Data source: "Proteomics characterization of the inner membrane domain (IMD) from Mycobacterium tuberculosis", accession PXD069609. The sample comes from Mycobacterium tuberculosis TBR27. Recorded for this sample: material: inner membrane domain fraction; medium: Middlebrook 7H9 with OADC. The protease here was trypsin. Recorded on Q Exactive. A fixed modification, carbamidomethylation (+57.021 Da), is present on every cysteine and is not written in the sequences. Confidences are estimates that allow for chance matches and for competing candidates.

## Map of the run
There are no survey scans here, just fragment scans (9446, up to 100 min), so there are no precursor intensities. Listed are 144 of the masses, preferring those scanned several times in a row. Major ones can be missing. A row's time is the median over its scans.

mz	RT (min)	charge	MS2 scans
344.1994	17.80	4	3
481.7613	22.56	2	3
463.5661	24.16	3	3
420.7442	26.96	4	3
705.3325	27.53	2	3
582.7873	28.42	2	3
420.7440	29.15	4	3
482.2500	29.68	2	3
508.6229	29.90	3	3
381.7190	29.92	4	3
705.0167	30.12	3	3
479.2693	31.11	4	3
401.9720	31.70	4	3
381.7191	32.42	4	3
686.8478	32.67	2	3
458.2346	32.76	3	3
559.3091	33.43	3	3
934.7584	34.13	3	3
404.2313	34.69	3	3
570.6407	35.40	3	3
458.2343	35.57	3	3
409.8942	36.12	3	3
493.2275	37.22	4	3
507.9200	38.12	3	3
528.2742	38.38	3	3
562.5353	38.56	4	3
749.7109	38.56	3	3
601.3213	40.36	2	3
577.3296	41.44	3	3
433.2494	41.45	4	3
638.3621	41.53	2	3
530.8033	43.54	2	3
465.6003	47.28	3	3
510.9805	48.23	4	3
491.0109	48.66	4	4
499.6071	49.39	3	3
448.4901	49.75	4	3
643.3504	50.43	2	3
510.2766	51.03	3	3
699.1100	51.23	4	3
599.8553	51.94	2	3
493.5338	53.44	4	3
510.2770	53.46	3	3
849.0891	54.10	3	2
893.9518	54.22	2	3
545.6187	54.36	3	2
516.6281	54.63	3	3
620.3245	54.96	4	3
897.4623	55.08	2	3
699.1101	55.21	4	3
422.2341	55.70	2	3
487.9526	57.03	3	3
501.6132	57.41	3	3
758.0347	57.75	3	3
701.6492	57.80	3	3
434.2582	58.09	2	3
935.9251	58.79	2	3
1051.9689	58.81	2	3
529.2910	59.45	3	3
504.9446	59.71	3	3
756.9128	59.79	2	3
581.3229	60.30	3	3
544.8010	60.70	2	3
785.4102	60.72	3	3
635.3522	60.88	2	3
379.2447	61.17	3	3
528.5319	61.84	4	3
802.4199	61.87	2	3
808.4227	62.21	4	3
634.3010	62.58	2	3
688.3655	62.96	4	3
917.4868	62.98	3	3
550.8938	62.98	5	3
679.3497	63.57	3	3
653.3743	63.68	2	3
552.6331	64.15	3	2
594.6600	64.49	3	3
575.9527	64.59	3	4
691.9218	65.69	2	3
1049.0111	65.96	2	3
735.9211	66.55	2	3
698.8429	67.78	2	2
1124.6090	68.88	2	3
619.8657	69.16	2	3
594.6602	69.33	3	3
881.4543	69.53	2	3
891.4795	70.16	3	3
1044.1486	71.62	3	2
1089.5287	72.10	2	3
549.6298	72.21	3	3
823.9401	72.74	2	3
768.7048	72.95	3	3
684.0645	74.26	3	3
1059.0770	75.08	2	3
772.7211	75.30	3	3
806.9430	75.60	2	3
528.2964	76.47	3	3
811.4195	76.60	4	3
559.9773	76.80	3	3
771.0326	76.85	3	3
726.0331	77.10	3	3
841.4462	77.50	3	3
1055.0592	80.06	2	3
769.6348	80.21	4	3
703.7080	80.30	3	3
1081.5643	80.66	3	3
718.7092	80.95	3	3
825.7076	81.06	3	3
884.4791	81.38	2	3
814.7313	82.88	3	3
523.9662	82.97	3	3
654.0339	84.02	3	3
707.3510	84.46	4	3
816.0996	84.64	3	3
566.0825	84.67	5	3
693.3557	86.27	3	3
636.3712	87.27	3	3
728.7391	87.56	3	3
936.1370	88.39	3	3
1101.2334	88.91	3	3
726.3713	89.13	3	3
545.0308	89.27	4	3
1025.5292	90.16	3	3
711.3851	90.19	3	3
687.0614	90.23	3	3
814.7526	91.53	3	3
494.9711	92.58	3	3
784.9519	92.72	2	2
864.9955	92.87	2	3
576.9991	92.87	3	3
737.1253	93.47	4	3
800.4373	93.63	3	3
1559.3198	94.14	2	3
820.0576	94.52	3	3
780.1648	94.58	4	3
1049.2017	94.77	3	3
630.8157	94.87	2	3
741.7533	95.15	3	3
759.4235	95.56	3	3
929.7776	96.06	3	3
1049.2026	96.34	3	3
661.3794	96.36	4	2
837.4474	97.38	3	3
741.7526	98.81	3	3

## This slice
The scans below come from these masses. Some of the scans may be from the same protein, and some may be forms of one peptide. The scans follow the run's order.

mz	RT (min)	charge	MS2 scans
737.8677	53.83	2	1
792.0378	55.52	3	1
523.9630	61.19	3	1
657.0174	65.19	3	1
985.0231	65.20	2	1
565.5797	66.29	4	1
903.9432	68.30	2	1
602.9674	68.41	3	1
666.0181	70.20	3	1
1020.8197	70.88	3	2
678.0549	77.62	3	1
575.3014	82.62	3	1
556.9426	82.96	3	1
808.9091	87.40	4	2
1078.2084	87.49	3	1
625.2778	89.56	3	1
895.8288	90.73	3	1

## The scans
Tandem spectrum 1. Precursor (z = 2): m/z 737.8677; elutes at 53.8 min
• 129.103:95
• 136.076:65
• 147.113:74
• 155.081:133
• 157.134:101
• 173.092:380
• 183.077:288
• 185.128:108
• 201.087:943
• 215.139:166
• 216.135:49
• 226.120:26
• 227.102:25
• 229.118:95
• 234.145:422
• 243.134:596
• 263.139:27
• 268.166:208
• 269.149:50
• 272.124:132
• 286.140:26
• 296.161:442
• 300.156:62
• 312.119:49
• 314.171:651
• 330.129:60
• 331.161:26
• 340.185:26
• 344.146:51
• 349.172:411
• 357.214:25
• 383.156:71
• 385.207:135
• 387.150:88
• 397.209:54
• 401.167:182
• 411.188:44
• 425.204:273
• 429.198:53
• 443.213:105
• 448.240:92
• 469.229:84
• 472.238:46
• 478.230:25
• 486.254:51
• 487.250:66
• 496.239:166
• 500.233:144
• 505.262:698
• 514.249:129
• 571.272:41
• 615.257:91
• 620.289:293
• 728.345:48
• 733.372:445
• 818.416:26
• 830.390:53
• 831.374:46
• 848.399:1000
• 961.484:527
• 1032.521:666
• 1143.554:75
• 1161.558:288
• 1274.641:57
Best hit: EALEAIDLDGVDSK - 99%
From: Bifunctional apolipoprotein N-acyltransferase/polyprenol monophosphomannose synthase (ppm1, O53493)
Assignments:
848.40  y8
201.09  b2
505.26  y5
1032.52  y10
314.17  b3
243.13  internal-LE
961.48  y9
733.37  y7
296.16  b3-H2O
234.15  y2
349.17  y3
173.09  a2
620.29  y6
183.08  b2-H2O
1161.56  y11
425.20  b4-H2O
401.17  internal-DLDG
496.24  b5-H2O
215.14  internal-LE-CO
385.21  internal-ALEA
272.12  internal-DGV
514.25  b5
185.13  internal-AL
443.21  b4
157.13  internal-AL-CO
229.12  internal-ID
129.10  y1-H2O
448.24  y4
387.15  internal-DGVD
1143.55  y11-H2O
147.11  y1
487.25  y5-H2O
300.16  internal-AID
1274.64  y12
830.39  y8-H2O
429.20  internal-EAID
486.25  a5
344.15  internal-DLD
216.14  y2-H2O
831.37  y8-NH3
472.24  y9-H2O 2+
286.14  internal-LDG
331.16  y3-H2O

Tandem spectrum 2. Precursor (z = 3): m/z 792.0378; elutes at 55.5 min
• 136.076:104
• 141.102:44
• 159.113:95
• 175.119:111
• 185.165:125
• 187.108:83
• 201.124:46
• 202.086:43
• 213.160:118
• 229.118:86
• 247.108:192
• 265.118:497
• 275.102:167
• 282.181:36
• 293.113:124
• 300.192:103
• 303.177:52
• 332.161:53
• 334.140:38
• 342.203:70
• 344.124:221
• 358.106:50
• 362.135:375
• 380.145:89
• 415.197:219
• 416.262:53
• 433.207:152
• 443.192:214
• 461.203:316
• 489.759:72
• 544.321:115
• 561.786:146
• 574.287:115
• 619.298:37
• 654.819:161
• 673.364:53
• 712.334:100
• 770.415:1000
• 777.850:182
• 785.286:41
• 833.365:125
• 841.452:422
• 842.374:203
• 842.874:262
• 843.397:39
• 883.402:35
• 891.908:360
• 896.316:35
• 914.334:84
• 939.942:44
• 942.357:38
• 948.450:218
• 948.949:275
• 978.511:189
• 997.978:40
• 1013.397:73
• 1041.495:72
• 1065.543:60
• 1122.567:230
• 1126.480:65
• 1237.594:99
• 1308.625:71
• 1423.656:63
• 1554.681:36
Best hit: EYSVLVEMDADGSHAPEQLQR - 99%
From: Bifunctional apolipoprotein N-acyltransferase/polyprenol monophosphomannose synthase (ppm1, O53493)
Assignments:
770.42  y6
265.12  a2
841.45  y7
362.14  b3-H2O
891.91  y16 2+
461.20  b4-H2O
948.95  y17 2+ iso1
842.87  y15 2+ iso1
1122.57  y10
948.45  y17 2+
842.37  y15 2+
978.51  y8
777.85  y14 2+
275.10  b2-H2O
654.82  y12 2+
561.79  y10 2+
185.17  internal-VL-CO
833.37  y15-H2O 2+
293.11  b2
213.16  internal-VL
574.29  b5-H2O
544.32  y4
175.12  y1
136.08  Y immonium
300.19  internal-SVL
712.33  y13 2+
1237.59  y11
159.11  internal-SV-CO
380.15  b3
229.12  internal-VE
187.11  internal-SV
489.76  y8 2+
1041.50  y19 2+
1308.63  y12
342.20  internal-LVE
1423.66  y13
1065.54  y9
416.26  y3
673.36  y5
303.18  y2
201.12  internal-VE-CO
939.94  y17-NH3 2+
997.98  y18 2+
619.30  y11 2+
282.18  internal-SVL-H2O
883.40  y16-NH3 2+

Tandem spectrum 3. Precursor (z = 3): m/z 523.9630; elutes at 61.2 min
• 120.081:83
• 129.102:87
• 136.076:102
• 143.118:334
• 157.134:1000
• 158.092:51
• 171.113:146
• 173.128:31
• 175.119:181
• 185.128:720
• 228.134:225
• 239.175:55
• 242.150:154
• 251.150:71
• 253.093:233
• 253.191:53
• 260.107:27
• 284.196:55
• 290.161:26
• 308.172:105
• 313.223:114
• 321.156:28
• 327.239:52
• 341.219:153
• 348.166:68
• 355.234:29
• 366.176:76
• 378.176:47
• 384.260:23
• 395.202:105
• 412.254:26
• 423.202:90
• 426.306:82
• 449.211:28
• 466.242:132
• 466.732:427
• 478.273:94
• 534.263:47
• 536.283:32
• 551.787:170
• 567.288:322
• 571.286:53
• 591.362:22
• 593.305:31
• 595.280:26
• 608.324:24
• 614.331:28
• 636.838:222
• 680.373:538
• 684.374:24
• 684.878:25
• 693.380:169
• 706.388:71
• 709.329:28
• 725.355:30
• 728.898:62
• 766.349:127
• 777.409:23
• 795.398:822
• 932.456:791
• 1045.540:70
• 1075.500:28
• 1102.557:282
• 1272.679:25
Best hit: LALGIGIHDITAGYR - 99%
From: Bifunctional apolipoprotein N-acyltransferase/polyprenol monophosphomannose synthase (ppm1, O53493)
Assignments:
157.13  a2
795.40  y7
932.46  y8
185.13  b2
680.37  y6
466.73  y8 2+
143.12  internal-LG-CO
567.29  y5
1102.56  y10
253.09  internal-HD
228.13  internal-GIG
636.84  y12 2+
175.12  y1
551.79  y10 2+
693.38  y13 2+
242.15  internal-ALG
341.22  internal-LGIG
171.11  internal-LG
466.24  y4
308.17  internal-GIH
395.20  y3
136.08  Y immonium
423.20  internal-GIHD
366.18  internal-IHD
251.15  internal-IH
1045.54  y9
728.90  y14 2+
284.20  internal-LGI
327.24  a4
158.09  y1-NH3
378.18  y3-NH3
355.23  b4
321.16  y2-NH3
449.21  y4-NH3
1272.68  y12
684.88  y13-H2O 2+ iso1
608.32  y11 2+
684.37  y13-H2O 2+
Likely interfering peptide: IDRGEATVGVIHFFATHGTSMTNR (5+), giving b5 571.29, y6 709.33, y7 766.35, y10 1075.50

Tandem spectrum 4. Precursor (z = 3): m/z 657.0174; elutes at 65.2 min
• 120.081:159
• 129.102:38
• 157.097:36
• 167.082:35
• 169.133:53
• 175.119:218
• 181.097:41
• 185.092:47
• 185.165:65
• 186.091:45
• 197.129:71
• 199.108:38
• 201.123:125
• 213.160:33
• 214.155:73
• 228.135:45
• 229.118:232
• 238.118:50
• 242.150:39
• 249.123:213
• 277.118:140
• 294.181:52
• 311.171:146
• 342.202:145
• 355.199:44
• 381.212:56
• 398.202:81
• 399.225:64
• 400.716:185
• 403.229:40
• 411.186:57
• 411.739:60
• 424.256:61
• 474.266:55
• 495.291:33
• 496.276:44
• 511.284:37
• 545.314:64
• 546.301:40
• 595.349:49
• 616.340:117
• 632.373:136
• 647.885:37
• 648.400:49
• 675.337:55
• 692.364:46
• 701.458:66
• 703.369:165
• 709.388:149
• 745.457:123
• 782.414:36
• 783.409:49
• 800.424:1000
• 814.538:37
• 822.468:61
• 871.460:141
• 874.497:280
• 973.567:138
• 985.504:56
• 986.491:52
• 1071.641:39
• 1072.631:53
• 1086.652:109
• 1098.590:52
Best hit: FEPTLSPVNLAPSAAAIDR - 99%
From: Esterase of the alpha-beta hydrolase superfamily (A4S10_03224, A0A0E8NSG4)
Assignments:
800.42  y8
229.12  internal-ID
175.12  y1
249.12  a2
400.72  y8 2+
703.37  y7
120.08  F immonium
311.17  internal-PVN
871.46  b8
277.12  b2
201.12  internal-LS
616.34  y6
398.20  internal-SPVN
197.13  internal-PV
399.23  internal-PTLS
424.26  internal-PVNL
985.50  b9
474.27  y4
675.34  b6
169.13  internal-PV-CO
986.49  b9 iso1
1098.59  b10
783.41  y8-NH3
595.35  internal-PTLSPV
185.09  internal-SP
228.14  internal-NL
496.28  internal-PTLSP
181.10  internal-PT-H2O
403.23  y3
199.11  internal-PT
511.28  internal-PSAAAI
157.10  internal-SP-CO
782.41  y8-H2O
167.08  internal-SP-H2O
495.29  internal-PVNLA

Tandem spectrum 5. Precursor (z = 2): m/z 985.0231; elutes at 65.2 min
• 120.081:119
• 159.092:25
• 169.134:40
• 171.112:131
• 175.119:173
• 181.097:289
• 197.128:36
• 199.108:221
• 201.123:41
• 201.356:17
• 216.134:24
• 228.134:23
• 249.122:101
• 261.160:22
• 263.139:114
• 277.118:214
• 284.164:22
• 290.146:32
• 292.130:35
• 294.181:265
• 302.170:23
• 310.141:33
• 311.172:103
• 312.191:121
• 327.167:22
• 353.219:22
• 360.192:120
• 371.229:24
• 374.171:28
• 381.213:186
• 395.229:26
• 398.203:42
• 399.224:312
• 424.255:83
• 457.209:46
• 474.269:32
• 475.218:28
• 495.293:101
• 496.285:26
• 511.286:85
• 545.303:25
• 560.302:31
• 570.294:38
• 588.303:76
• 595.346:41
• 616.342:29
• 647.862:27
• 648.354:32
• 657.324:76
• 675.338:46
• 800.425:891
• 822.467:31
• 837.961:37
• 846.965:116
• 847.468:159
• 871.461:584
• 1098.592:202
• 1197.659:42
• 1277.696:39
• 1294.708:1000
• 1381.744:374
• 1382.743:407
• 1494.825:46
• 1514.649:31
The same neutral mass as scan 4, in a different charge state and at about the same time. Shared peaks include scan 4's b2, b6, b8, b10, y1, y4, y6 and y8.
Best hit: FEPTLSPVNLAPSAAAIDR - 99%
From: Esterase of the alpha-beta hydrolase superfamily (A4S10_03224, A0A0E8NSG4)
Assignments:
1294.71  y13
800.43  y8
871.46  b8
1382.74  y14 iso1
1381.74  y14
399.22  internal-PTLS
181.10  internal-PT-H2O
294.18  internal-PTL-H2O
199.11  internal-PT
277.12  b2
1098.59  b10
175.12  y1
847.47  y17 2+ iso1
171.11  internal-PT-CO
312.19  internal-PTL
120.08  F immonium
846.97  y17 2+
311.17  internal-PVN
249.12  a2
495.29  internal-PVNLA
511.29  internal-PSAAAI
424.26  internal-PVNL
657.32  b6-H2O
588.30  b5
675.34  b6
457.21  b4-H2O
1494.83  y15
1197.66  y12
398.20  internal-SPVN
595.35  internal-PTLSPV
201.12  internal-LS
169.13  internal-PV-CO
1277.70  y13-NH3
570.29  b5-H2O
837.96  y17-H2O 2+
197.13  internal-PV
290.15  y2
648.35  y13 2+ iso1
474.27  y4
560.30  a5
616.34  y6
475.22  b4
374.17  b3
647.86  y13 2+
545.30  y5
302.17  internal-TLS
228.13  internal-NL
327.17  internal-APSA
284.16  internal-SPV

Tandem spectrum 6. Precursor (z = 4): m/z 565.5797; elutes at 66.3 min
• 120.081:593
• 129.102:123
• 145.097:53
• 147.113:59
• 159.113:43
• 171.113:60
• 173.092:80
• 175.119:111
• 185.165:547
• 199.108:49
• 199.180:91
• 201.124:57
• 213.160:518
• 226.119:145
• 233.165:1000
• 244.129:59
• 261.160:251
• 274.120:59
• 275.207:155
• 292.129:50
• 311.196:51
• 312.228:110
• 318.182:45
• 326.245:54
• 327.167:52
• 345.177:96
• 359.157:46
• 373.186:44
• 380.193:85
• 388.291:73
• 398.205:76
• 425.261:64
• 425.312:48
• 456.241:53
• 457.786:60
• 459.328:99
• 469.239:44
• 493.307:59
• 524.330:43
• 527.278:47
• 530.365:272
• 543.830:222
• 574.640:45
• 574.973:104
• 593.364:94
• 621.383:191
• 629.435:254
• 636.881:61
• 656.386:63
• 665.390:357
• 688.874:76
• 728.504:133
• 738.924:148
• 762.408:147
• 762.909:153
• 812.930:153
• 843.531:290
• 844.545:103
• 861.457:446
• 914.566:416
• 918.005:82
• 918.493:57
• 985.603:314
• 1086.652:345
Best hit: VLVIIPTFNERENLPVIHR - 99%
From: Bifunctional apolipoprotein N-acyltransferase/polyprenol monophosphomannose synthase (ppm1, O53493)
Assignments:
120.08  F immonium
185.17  a2
213.16  b2
861.46  y14 2+
621.38  y5
762.91  y12 2+ iso1
812.93  y13 2+
762.41  y12 2+
175.12  y1
312.23  b3
688.87  y11 2+
425.26  y3
326.25  internal-LVI
311.20  y5 2+
425.31  b4
574.64  y14 3+
524.33  y4

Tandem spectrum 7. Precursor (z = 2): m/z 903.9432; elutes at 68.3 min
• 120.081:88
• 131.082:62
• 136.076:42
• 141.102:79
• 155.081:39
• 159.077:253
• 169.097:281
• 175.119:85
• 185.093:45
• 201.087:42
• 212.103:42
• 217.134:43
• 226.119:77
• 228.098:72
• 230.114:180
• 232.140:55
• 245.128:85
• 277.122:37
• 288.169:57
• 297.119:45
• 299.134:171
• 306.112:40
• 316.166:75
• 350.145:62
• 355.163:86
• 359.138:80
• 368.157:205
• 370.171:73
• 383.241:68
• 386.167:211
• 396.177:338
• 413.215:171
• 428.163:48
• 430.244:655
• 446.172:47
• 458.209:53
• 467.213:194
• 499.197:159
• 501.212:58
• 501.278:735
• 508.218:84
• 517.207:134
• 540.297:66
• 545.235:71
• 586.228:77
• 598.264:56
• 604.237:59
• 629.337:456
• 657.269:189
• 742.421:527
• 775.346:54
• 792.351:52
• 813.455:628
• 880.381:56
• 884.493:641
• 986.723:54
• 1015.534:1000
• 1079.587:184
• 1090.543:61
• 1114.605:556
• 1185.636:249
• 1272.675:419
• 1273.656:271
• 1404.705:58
Best hit: SAASSMSAVMAAIQAPTGR - 99%
From: Esterase of the alpha-beta hydrolase superfamily (A4S10_03224, A0A0E8NSG4)
Assignments:
1015.53  y10
501.28  y5
430.24  y4
884.49  y9
813.46  y8
1114.61  y11
742.42  y7
629.34  y6
1272.68  y13
169.10  internal-AP
159.08  b2
1185.64  y12
386.17  b5-H2O
230.11  b3
299.13  b4-H2O
413.22  y4-NH3
517.21  b6-H2O
175.12  y1
141.10  internal-AP-CO
131.08  a2
604.24  b7-H2O
232.14  y2
792.35  b9
212.10  b3-H2O
306.11  internal-SSM

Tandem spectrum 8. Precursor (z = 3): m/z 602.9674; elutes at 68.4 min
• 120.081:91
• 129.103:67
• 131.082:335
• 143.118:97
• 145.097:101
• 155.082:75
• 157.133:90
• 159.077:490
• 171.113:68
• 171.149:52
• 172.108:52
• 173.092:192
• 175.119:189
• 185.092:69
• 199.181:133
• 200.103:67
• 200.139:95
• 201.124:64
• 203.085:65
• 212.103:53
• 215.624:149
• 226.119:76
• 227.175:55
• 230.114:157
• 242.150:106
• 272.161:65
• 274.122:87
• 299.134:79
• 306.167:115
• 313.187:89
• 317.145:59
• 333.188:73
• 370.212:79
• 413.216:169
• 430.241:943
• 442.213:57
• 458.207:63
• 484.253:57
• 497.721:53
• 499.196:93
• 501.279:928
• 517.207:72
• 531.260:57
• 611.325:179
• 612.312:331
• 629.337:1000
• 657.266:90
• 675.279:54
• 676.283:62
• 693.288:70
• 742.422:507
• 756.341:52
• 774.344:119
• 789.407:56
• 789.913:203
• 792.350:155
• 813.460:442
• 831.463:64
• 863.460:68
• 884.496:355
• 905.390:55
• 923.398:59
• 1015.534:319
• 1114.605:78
Same neutral mass as scan 7, in a different charge state and at about the same time. The peaks in common include scan 7's y4, y5, y6, y7, y8, y9, y10 and y11.
Best hit: SAASSMSAVMAAIQAPTGR - 99%
From: Esterase of the alpha-beta hydrolase superfamily (A4S10_03224, A0A0E8NSG4)
Assignments:
629.34  y6
430.24  y4
501.28  y5
742.42  y7
159.08  b2
813.46  y8
884.50  y9
131.08  a2
612.31  y6-NH3
1015.53  y10
175.12  y1
611.33  y6-H2O
413.22  y4-NH3
230.11  b3
792.35  b9
215.62  y4 2+
774.34  b9-H2O
306.17  y6-H2O 2+
242.15  internal-IQ
143.12  internal-AV-CO
313.19  internal-AIQ
274.12  internal-MAA
299.13  b4-H2O
1114.61  y11
333.19  y3
517.21  b6-H2O
693.29  b8
171.11  internal-AV
200.10  internal-QA
203.09  internal-MA
317.15  b4
923.40  b10
484.25  y5-NH3
905.39  b10-H2O
675.28  b8-H2O
212.10  b3-H2O
172.11  internal-QA-CO

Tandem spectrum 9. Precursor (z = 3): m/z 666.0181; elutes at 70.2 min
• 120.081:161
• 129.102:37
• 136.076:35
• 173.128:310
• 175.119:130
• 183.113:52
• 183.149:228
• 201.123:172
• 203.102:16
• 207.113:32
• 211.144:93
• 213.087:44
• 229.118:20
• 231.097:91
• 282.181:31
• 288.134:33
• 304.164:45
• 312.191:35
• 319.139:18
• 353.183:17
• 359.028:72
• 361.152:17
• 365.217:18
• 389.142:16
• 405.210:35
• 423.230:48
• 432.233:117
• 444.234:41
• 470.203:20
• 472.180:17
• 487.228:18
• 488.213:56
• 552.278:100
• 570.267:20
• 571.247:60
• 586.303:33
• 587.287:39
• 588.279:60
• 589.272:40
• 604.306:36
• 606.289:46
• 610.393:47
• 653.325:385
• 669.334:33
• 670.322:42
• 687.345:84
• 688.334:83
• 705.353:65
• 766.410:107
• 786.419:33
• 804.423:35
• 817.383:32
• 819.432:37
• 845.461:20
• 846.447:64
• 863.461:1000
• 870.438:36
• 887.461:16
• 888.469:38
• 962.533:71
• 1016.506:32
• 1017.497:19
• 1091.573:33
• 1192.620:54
Best hit: TVSNGFVVTEVPITFTER - 99%
From: Bifunctional apolipoprotein N-acyltransferase/polyprenol monophosphomannose synthase (ppm1, O53493)
Assignments:
863.46  y7
653.33  y5
173.13  a2
183.15  internal-PI-CO
201.12  b2
120.08  F immonium
175.12  y1
432.23  y7 2+
766.41  y6
552.28  y4
211.14  internal-PI
231.10  internal-TE
687.35  b7-H2O
688.33  b7-NH3
962.53  y8
705.35  b7
588.28  b6-H2O
1192.62  y10
183.11  b2-H2O
423.23  y7-H2O 2+
606.29  b6
304.16  y2
213.09  internal-TE-H2O
589.27  b6-H2O iso1
312.19  internal-PIT
405.21  y3
804.42  b8
786.42  b8-H2O
1091.57  y9
1016.51  b10-H2O
229.12  internal-EV
1017.50  b10-NH3
319.14  internal-NGF
203.10  internal-TE-CO
887.46  b9-H2O

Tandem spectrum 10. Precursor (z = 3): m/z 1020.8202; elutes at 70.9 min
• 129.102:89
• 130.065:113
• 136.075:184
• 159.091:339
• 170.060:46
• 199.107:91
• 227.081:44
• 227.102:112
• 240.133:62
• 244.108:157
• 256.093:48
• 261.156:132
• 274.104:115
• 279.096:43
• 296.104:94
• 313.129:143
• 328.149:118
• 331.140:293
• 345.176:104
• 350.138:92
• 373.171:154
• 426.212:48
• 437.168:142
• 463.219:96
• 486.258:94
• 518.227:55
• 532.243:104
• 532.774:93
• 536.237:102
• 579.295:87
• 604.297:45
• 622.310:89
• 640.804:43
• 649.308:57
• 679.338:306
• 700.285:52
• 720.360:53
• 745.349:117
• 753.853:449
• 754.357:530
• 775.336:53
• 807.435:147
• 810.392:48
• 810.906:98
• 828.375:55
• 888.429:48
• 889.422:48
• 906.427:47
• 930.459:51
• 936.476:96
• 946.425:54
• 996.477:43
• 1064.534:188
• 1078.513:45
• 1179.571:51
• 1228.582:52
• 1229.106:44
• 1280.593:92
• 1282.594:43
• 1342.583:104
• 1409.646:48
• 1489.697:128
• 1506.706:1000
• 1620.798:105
Best hit: WGSLYDALYGTDVIPETDGAEKGPTYNK - 99%
From: Malate synthase G (glcB, P9WK17)
Assignments:
1506.71  y14
754.36  y14 2+ iso1
753.85  y14 2+
159.09  W immonium
679.34  y6
331.14  b3
1064.53  y10
136.08  Y immonium
244.11  b2
373.17  internal-GTDV
807.44  y7
313.13  b3-H2O
437.17  internal-YGTD
261.16  y2
1489.70  y14-NH3
328.15  internal-PET
745.35  y14-NH3 2+
274.10  internal-GTD
227.10  internal-PE
1342.58  b12
936.48  y8
463.22  internal-LYDA
532.77  y10 2+
1280.59  y12
350.14  internal-YDA
199.11  internal-PT
129.10  y1-H2O
622.31  y5
775.34  b7-H2O
1179.57  y11
426.21  b4-H2O
1409.65  y13
889.42  b8-H2O iso1
888.43  b8-H2O
810.39  y15 2+
256.09  internal-GTD-H2O
906.43  b8
604.30  y5-H2O
279.10  internal-YD
640.80  y12 2+
996.48  y19 2+

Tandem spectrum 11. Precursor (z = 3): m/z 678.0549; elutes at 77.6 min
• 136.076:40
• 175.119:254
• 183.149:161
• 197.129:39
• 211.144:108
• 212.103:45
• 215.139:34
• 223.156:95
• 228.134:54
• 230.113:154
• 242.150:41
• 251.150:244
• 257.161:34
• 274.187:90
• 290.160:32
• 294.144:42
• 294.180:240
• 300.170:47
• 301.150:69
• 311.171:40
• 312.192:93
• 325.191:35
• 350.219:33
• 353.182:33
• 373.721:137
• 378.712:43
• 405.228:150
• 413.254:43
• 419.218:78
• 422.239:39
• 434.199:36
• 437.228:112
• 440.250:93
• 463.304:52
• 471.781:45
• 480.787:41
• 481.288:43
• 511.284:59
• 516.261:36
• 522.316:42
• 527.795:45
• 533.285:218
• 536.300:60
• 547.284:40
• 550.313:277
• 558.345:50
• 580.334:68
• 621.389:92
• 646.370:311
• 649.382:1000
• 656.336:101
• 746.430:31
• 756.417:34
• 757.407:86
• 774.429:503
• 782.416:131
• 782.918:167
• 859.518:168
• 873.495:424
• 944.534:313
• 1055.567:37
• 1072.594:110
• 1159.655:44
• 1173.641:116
Best hit: HLWLVPITQAVQLQMVR - 99%
From: Esterase of the alpha-beta hydrolase superfamily (A4S10_03224, A0A0E8NSG4)
Assignments:
649.38  b5
774.43  y6
873.50  y7
944.53  y8
646.37  y5
550.31  b4
175.12  y1
251.15  b2
294.18  internal-PIT-H2O
533.29  y4
859.52  b7
183.15  internal-PI-CO
230.11  internal-TQ
405.23  y3
373.72  b6 2+
1173.64  y10
437.23  b3
1072.59  y9
211.14  internal-PI
223.16  a2
312.19  internal-PIT
440.25  internal-PITQ
621.39  a5
274.19  y2
757.41  y6-NH3
419.22  b3-H2O
301.15  internal-TQA
580.33  b10 2+
536.30  b9-NH3 2+
511.28  internal-PITQA
228.13  internal-VQ
300.17  internal-LW
212.10  internal-TQ-H2O
471.78  b8-H2O 2+
1159.66  b10
481.29  b8 2+ iso1
413.25  internal-LWL
522.32  a4
480.79  b8 2+
242.15  internal-QL
197.13  internal-VP
1055.57  y9-NH3
516.26  y4-NH3
325.19  b5 2+
215.14  internal-IT
257.16  y2-NH3
746.43  b6

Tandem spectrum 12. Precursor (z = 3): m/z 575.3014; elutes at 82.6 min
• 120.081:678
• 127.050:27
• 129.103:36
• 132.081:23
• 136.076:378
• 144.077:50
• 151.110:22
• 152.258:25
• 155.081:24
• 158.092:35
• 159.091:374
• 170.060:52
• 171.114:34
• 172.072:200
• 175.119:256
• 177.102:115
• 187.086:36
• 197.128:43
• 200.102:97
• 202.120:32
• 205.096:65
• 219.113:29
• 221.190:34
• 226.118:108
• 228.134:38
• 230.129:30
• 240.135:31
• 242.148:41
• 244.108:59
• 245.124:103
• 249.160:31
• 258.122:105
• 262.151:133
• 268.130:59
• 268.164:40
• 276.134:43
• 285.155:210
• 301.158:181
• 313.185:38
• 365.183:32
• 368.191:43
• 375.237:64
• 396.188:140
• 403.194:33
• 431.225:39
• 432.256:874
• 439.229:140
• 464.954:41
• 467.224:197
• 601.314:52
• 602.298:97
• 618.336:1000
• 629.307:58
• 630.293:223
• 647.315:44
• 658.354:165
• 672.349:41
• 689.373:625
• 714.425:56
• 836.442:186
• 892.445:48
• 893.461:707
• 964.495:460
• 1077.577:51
Best hit: NGLGAAYLAGFAWGLSR - 99%
From: Bifunctional apolipoprotein N-acyltransferase/polyprenol monophosphomannose synthase (ppm1, O53493)
Assignments:
618.34  y5
432.26  y4
893.46  y8
120.08  F immonium
689.37  y6
964.50  y9
136.08  Y immonium
159.09  W immonium
175.12  y1
630.29  b7-NH3
285.16  b3
172.07  b2
467.22  b6-NH3
836.44  y7
301.16  y5-NH3 2+
396.19  b5-NH3
262.15  y2
177.10  internal-GF-CO
258.12  internal-AW
245.12  y2-NH3
200.10  internal-GAA
205.10  internal-GF
375.24  y3
244.11  internal-WG
268.13  b3-NH3
629.31  b7-H2O
601.31  y5-NH3
1077.58  y10
144.08  a2
647.32  b7
276.13  internal-AGF
242.15  internal-LGA
672.35  y6-NH3
313.19  internal-LGAA
228.13  internal-GLG
158.09  y1-NH3
171.11  internal-GL
230.13  internal-AW-CO
219.11  internal-FA

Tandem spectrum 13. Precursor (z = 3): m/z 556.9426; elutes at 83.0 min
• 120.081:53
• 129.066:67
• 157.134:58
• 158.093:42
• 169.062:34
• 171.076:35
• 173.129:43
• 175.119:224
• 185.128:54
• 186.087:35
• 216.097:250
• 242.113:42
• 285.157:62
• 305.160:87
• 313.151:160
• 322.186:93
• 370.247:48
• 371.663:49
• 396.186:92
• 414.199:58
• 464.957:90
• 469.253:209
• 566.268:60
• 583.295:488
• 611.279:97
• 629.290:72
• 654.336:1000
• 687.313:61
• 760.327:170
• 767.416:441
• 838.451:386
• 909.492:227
Best hit: TNPSGATMAALANFFR - 99%
From: Nucleoid-associated protein EspR (espR, P9WJB7)
Assignments:
654.34  y5
583.30  y4
767.42  y6
838.45  y7
216.10  b2
909.49  y8
175.12  y1
469.25  y3
760.33  b8
313.15  b3
611.28  b7-H2O
322.19  y2
305.16  y2-NH3
629.29  b7
129.07  internal-GA
285.16  a3
566.27  y4-NH3
157.13  internal-AL-CO
414.20  internal-PSGAT
185.13  internal-AL
120.08  F immonium
242.11  internal-PSG
158.09  y1-NH3
186.09  internal-AN

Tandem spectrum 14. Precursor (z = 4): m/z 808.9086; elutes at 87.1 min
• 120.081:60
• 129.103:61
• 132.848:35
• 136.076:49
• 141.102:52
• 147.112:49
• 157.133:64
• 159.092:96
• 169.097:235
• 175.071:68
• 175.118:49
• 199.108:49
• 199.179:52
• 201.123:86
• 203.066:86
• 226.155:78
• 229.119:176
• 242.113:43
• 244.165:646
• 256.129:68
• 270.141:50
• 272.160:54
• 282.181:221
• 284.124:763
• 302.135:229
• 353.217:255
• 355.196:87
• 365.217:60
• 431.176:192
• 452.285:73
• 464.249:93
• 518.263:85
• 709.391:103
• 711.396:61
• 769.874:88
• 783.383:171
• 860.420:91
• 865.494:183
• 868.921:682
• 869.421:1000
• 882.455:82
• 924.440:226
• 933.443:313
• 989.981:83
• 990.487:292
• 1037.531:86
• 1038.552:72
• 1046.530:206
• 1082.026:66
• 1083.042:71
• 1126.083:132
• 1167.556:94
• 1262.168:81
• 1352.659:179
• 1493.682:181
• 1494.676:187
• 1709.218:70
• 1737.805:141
Best hit: DSVEPAIAVTSALLEPTWWEGDRPPAAEPK - 99%
From: Esterase of the alpha-beta hydrolase superfamily (A4S10_03224, A0A0E8NSG4)
Assignments:
869.42  y15 2+ iso1
284.12  b3-H2O
868.92  y15 2+
244.17  y2
933.44  y16 2+
353.22  internal-PAIA
169.10  internal-PA
302.14  b3
924.44  y16-H2O 2+
282.18  internal-PAI
1046.53  y18 2+
431.18  b4
865.49  y8
1352.66  y12
229.12  internal-VE
783.38  b8
709.39  y7
159.09  W immonium
1167.56  y21-NH3 2+
860.42  y15-NH3 2+
769.87  y13 2+
355.20  y7 2+
203.07  b2
201.12  internal-VT
1037.53  y10
989.98  y17 2+
882.46  b9
226.16  y2-H2O
452.29  internal-PAIAV
175.07  a2
129.10  y1-H2O
272.16  internal-AVT
141.10  internal-PA-CO
147.11  y1
199.11  internal-PT

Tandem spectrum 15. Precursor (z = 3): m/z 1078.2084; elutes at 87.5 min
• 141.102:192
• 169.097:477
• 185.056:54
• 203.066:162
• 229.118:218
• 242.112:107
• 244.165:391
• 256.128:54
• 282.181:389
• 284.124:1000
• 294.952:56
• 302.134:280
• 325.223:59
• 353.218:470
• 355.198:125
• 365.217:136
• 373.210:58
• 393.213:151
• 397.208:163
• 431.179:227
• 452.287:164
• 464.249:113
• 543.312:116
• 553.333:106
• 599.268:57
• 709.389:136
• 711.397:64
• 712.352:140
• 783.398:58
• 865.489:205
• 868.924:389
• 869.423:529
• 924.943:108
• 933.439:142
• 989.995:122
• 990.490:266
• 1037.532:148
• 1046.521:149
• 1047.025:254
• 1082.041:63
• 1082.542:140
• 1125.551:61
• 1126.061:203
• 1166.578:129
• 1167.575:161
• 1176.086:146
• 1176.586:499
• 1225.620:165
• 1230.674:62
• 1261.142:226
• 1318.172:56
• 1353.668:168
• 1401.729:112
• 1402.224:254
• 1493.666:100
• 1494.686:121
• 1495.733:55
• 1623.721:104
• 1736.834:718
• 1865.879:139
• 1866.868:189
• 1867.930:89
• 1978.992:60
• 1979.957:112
Same neutral mass as scan 14, in a different charge state and at about the same time. Recurring here: that scan's y7, y7 2+, y8, y10, y15 2+, y16 2+, y17 2+ and y18 2+.
Best hit: DSVEPAIAVTSALLEPTWWEGDRPPAAEPK - 99%
From: Esterase of the alpha-beta hydrolase superfamily (A4S10_03224, A0A0E8NSG4)
Assignments:
284.12  b3-H2O
1736.83  y15
869.42  y15 2+ iso1
169.10  internal-PA
353.22  internal-PAIA
244.17  y2
868.92  y15 2+
282.18  internal-PAI
302.13  b3
990.49  y17 2+ iso1
1402.22  y26 2+ iso1
1047.03  y18 2+ iso1
431.18  b4
1261.14  y23 2+
229.12  internal-VE
865.49  y8
141.10  internal-PA-CO
1866.87  y16 iso1
1225.62  y22 2+
452.29  internal-PAIAV
397.21  internal-VEPA
203.07  b2
1167.58  y21-NH3 2+
1046.52  y18 2+
1037.53  y10
1176.09  y21 2+
933.44  y16 2+
712.35  b7
1082.54  y19 2+ iso1
1865.88  y16
709.39  y7
1166.58  y11
355.20  y7 2+
990.00  y17 2+
1401.73  y26 2+
924.94  y16-NH3 2+
553.33  internal-PAIAVT
1082.04  y19 2+
1125.55  y20 2+
1978.99  y17
373.21  y3
783.40  b8
599.27  b6
185.06  b2-H2O

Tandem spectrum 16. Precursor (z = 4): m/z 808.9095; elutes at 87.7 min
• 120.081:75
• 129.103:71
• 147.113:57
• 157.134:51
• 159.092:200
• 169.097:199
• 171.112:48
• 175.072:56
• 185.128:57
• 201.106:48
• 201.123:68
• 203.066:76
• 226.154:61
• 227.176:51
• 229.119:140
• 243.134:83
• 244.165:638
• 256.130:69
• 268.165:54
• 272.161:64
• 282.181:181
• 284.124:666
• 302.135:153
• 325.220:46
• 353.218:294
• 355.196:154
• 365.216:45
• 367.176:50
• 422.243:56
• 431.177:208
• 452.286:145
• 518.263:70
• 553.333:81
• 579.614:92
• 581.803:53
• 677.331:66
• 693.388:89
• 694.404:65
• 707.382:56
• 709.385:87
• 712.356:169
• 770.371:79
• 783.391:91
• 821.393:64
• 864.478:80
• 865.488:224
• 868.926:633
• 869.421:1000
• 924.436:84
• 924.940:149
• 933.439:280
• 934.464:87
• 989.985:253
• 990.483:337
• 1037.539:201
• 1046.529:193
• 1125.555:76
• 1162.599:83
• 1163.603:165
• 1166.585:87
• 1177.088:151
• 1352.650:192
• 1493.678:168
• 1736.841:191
The same precursor as scan 14. Recurring here: scan 14's y7 2+, y8, y10, y12, y15 2+, y16 2+, y17 2+ and y18 2+.
Best hit: DSVEPAIAVTSALLEPTWWEGDRPPAAEPK - 99%
From: Esterase of the alpha-beta hydrolase superfamily (A4S10_03224, A0A0E8NSG4)
Assignments:
869.42  y15 2+ iso1
284.12  b3-H2O
244.17  y2
868.93  y15 2+
990.48  y17 2+ iso1
353.22  internal-PAIA
933.44  y16 2+
989.99  y17 2+
865.49  y8
431.18  b4
1037.54  y10
159.09  W immonium
169.10  internal-PA
1046.53  y18 2+
1352.65  y12
1736.84  y15
282.18  internal-PAI
712.36  b7
355.20  y7 2+
302.14  b3
924.94  y16-NH3 2+
452.29  internal-PAIAV
229.12  internal-VE
579.61  y15 3+
783.39  b8
709.39  y7
1166.59  y11
924.44  y16-H2O 2+
243.13  internal-LE
553.33  internal-PAIAVT
1125.56  y20 2+
203.07  b2
129.10  y1-H2O
201.12  internal-VT
272.16  internal-AVT
226.15  y2-H2O
147.11  y1
185.13  internal-AI
175.07  a2
227.18  internal-LL
157.13  internal-AI-CO
171.11  internal-AV

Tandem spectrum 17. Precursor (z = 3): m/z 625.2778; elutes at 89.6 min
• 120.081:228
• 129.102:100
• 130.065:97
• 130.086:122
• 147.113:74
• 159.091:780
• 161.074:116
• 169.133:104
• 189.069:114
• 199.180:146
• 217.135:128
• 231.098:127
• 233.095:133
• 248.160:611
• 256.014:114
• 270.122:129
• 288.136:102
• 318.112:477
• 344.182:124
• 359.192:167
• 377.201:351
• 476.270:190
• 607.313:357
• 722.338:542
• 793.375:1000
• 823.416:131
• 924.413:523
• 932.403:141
Best hit: GMWTMTELMADMVETK - 99%
From: Malate synthase G (glcB, P9WK17)
Assignments:
793.38  y7
159.09  W immonium
248.16  y2
722.34  y6
924.41  y8
318.11  internal-MAD
607.31  y5
377.20  y3
476.27  y4
359.19  y3-H2O
932.40  b8-H2O
233.10  internal-TM
270.12  internal-WT-H2O
231.10  internal-TE
344.18  internal-TEL
130.09  y1-NH3
161.07  a2
189.07  b2
288.14  internal-WT
129.10  y1-H2O
147.11  y1

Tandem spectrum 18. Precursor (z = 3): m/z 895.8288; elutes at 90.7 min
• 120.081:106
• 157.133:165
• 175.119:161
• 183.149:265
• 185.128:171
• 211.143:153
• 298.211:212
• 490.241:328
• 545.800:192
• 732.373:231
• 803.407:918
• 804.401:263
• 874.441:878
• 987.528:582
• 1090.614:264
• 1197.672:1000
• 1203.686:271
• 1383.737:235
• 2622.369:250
Best hit: ALLVGNHNTLGLVDAPLLAAELWER - 99%
From: Membrane protein (CAB90_02143, A0A2I7W7X8)
Assignments:
1197.67  y10
803.41  y6
874.44  y7
987.53  y8
490.24  y3
1203.69  b12
183.15  internal-PL-CO
1090.61  b11
804.40  y6 iso1
1383.74  y12
732.37  y5
298.21  b3
545.80  b11 2+
185.13  b2
157.13  a2
175.12  y1
211.14  internal-PL

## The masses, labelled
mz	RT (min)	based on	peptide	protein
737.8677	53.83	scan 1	EALEAIDLDGVDSK	ppm1
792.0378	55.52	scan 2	EYSVLVEMDADGSHAPEQLQR	ppm1
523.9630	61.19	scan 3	LALGIGIHDITAGYR	ppm1
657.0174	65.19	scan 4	FEPTLSPVNLAPSAAAIDR	Esterase of the alpha-beta hydrolase superfamily (A0A0E8NSG4)
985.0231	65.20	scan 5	FEPTLSPVNLAPSAAAIDR	Esterase of the alpha-beta hydrolase superfamily (A0A0E8NSG4)
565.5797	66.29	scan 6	VLVIIPTFNERENLPVIHR	ppm1
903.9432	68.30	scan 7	SAASSMSAVMAAIQAPTGR	Esterase of the alpha-beta hydrolase superfamily (A0A0E8NSG4)
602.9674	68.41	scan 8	SAASSMSAVMAAIQAPTGR	Esterase of the alpha-beta hydrolase superfamily (A0A0E8NSG4)
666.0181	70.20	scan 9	TVSNGFVVTEVPITFTER	ppm1
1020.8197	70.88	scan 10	WGSLYDALYGTDVIPETDGAEKGPTYNK	glcB
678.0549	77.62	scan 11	HLWLVPITQAVQLQMVR	Esterase of the alpha-beta hydrolase superfamily (A0A0E8NSG4)
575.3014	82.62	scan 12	NGLGAAYLAGFAWGLSR	ppm1
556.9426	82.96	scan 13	TNPSGATMAALANFFR	espR
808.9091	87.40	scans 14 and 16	DSVEPAIAVTSALLEPTWWEGDRPPAAEPK	Esterase of the alpha-beta hydrolase superfamily (A0A0E8NSG4)
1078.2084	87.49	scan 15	DSVEPAIAVTSALLEPTWWEGDRPPAAEPK	Esterase of the alpha-beta hydrolase superfamily (A0A0E8NSG4)
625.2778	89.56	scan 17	GMWTMTELMADMVETK	glcB
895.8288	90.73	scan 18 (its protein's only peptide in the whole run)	ALLVGNHNTLGLVDAPLLAAELWER	Membrane protein (A0A2I7W7X8) (rests on one peptide)

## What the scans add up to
- Scans 1, 2, 3, 6, 9 and 12: 6 peptides of Bifunctional apolipoprotein N-acyltransferase/polyprenol monophosphomannose synthase (ppm1, O53493). These scans cover residues 612-630, 676-713, 756-770, 775-788 and 800-817 of its 874 residues.
- Scans 4, 5, 7, 8, 11, 14, 15 and 16: 4 peptides of Esterase of the alpha-beta hydrolase superfamily (A4S10_03224, A0A0E8NSG4). These scans cover residues 472-488, 499-517, 524-553 and 558-576 of its 586 residues.
- Scans 10 and 17: 2 peptides of Malate synthase G (glcB, P9WK17). These scans cover residues 135-162 and 514-529 of its 741 residues.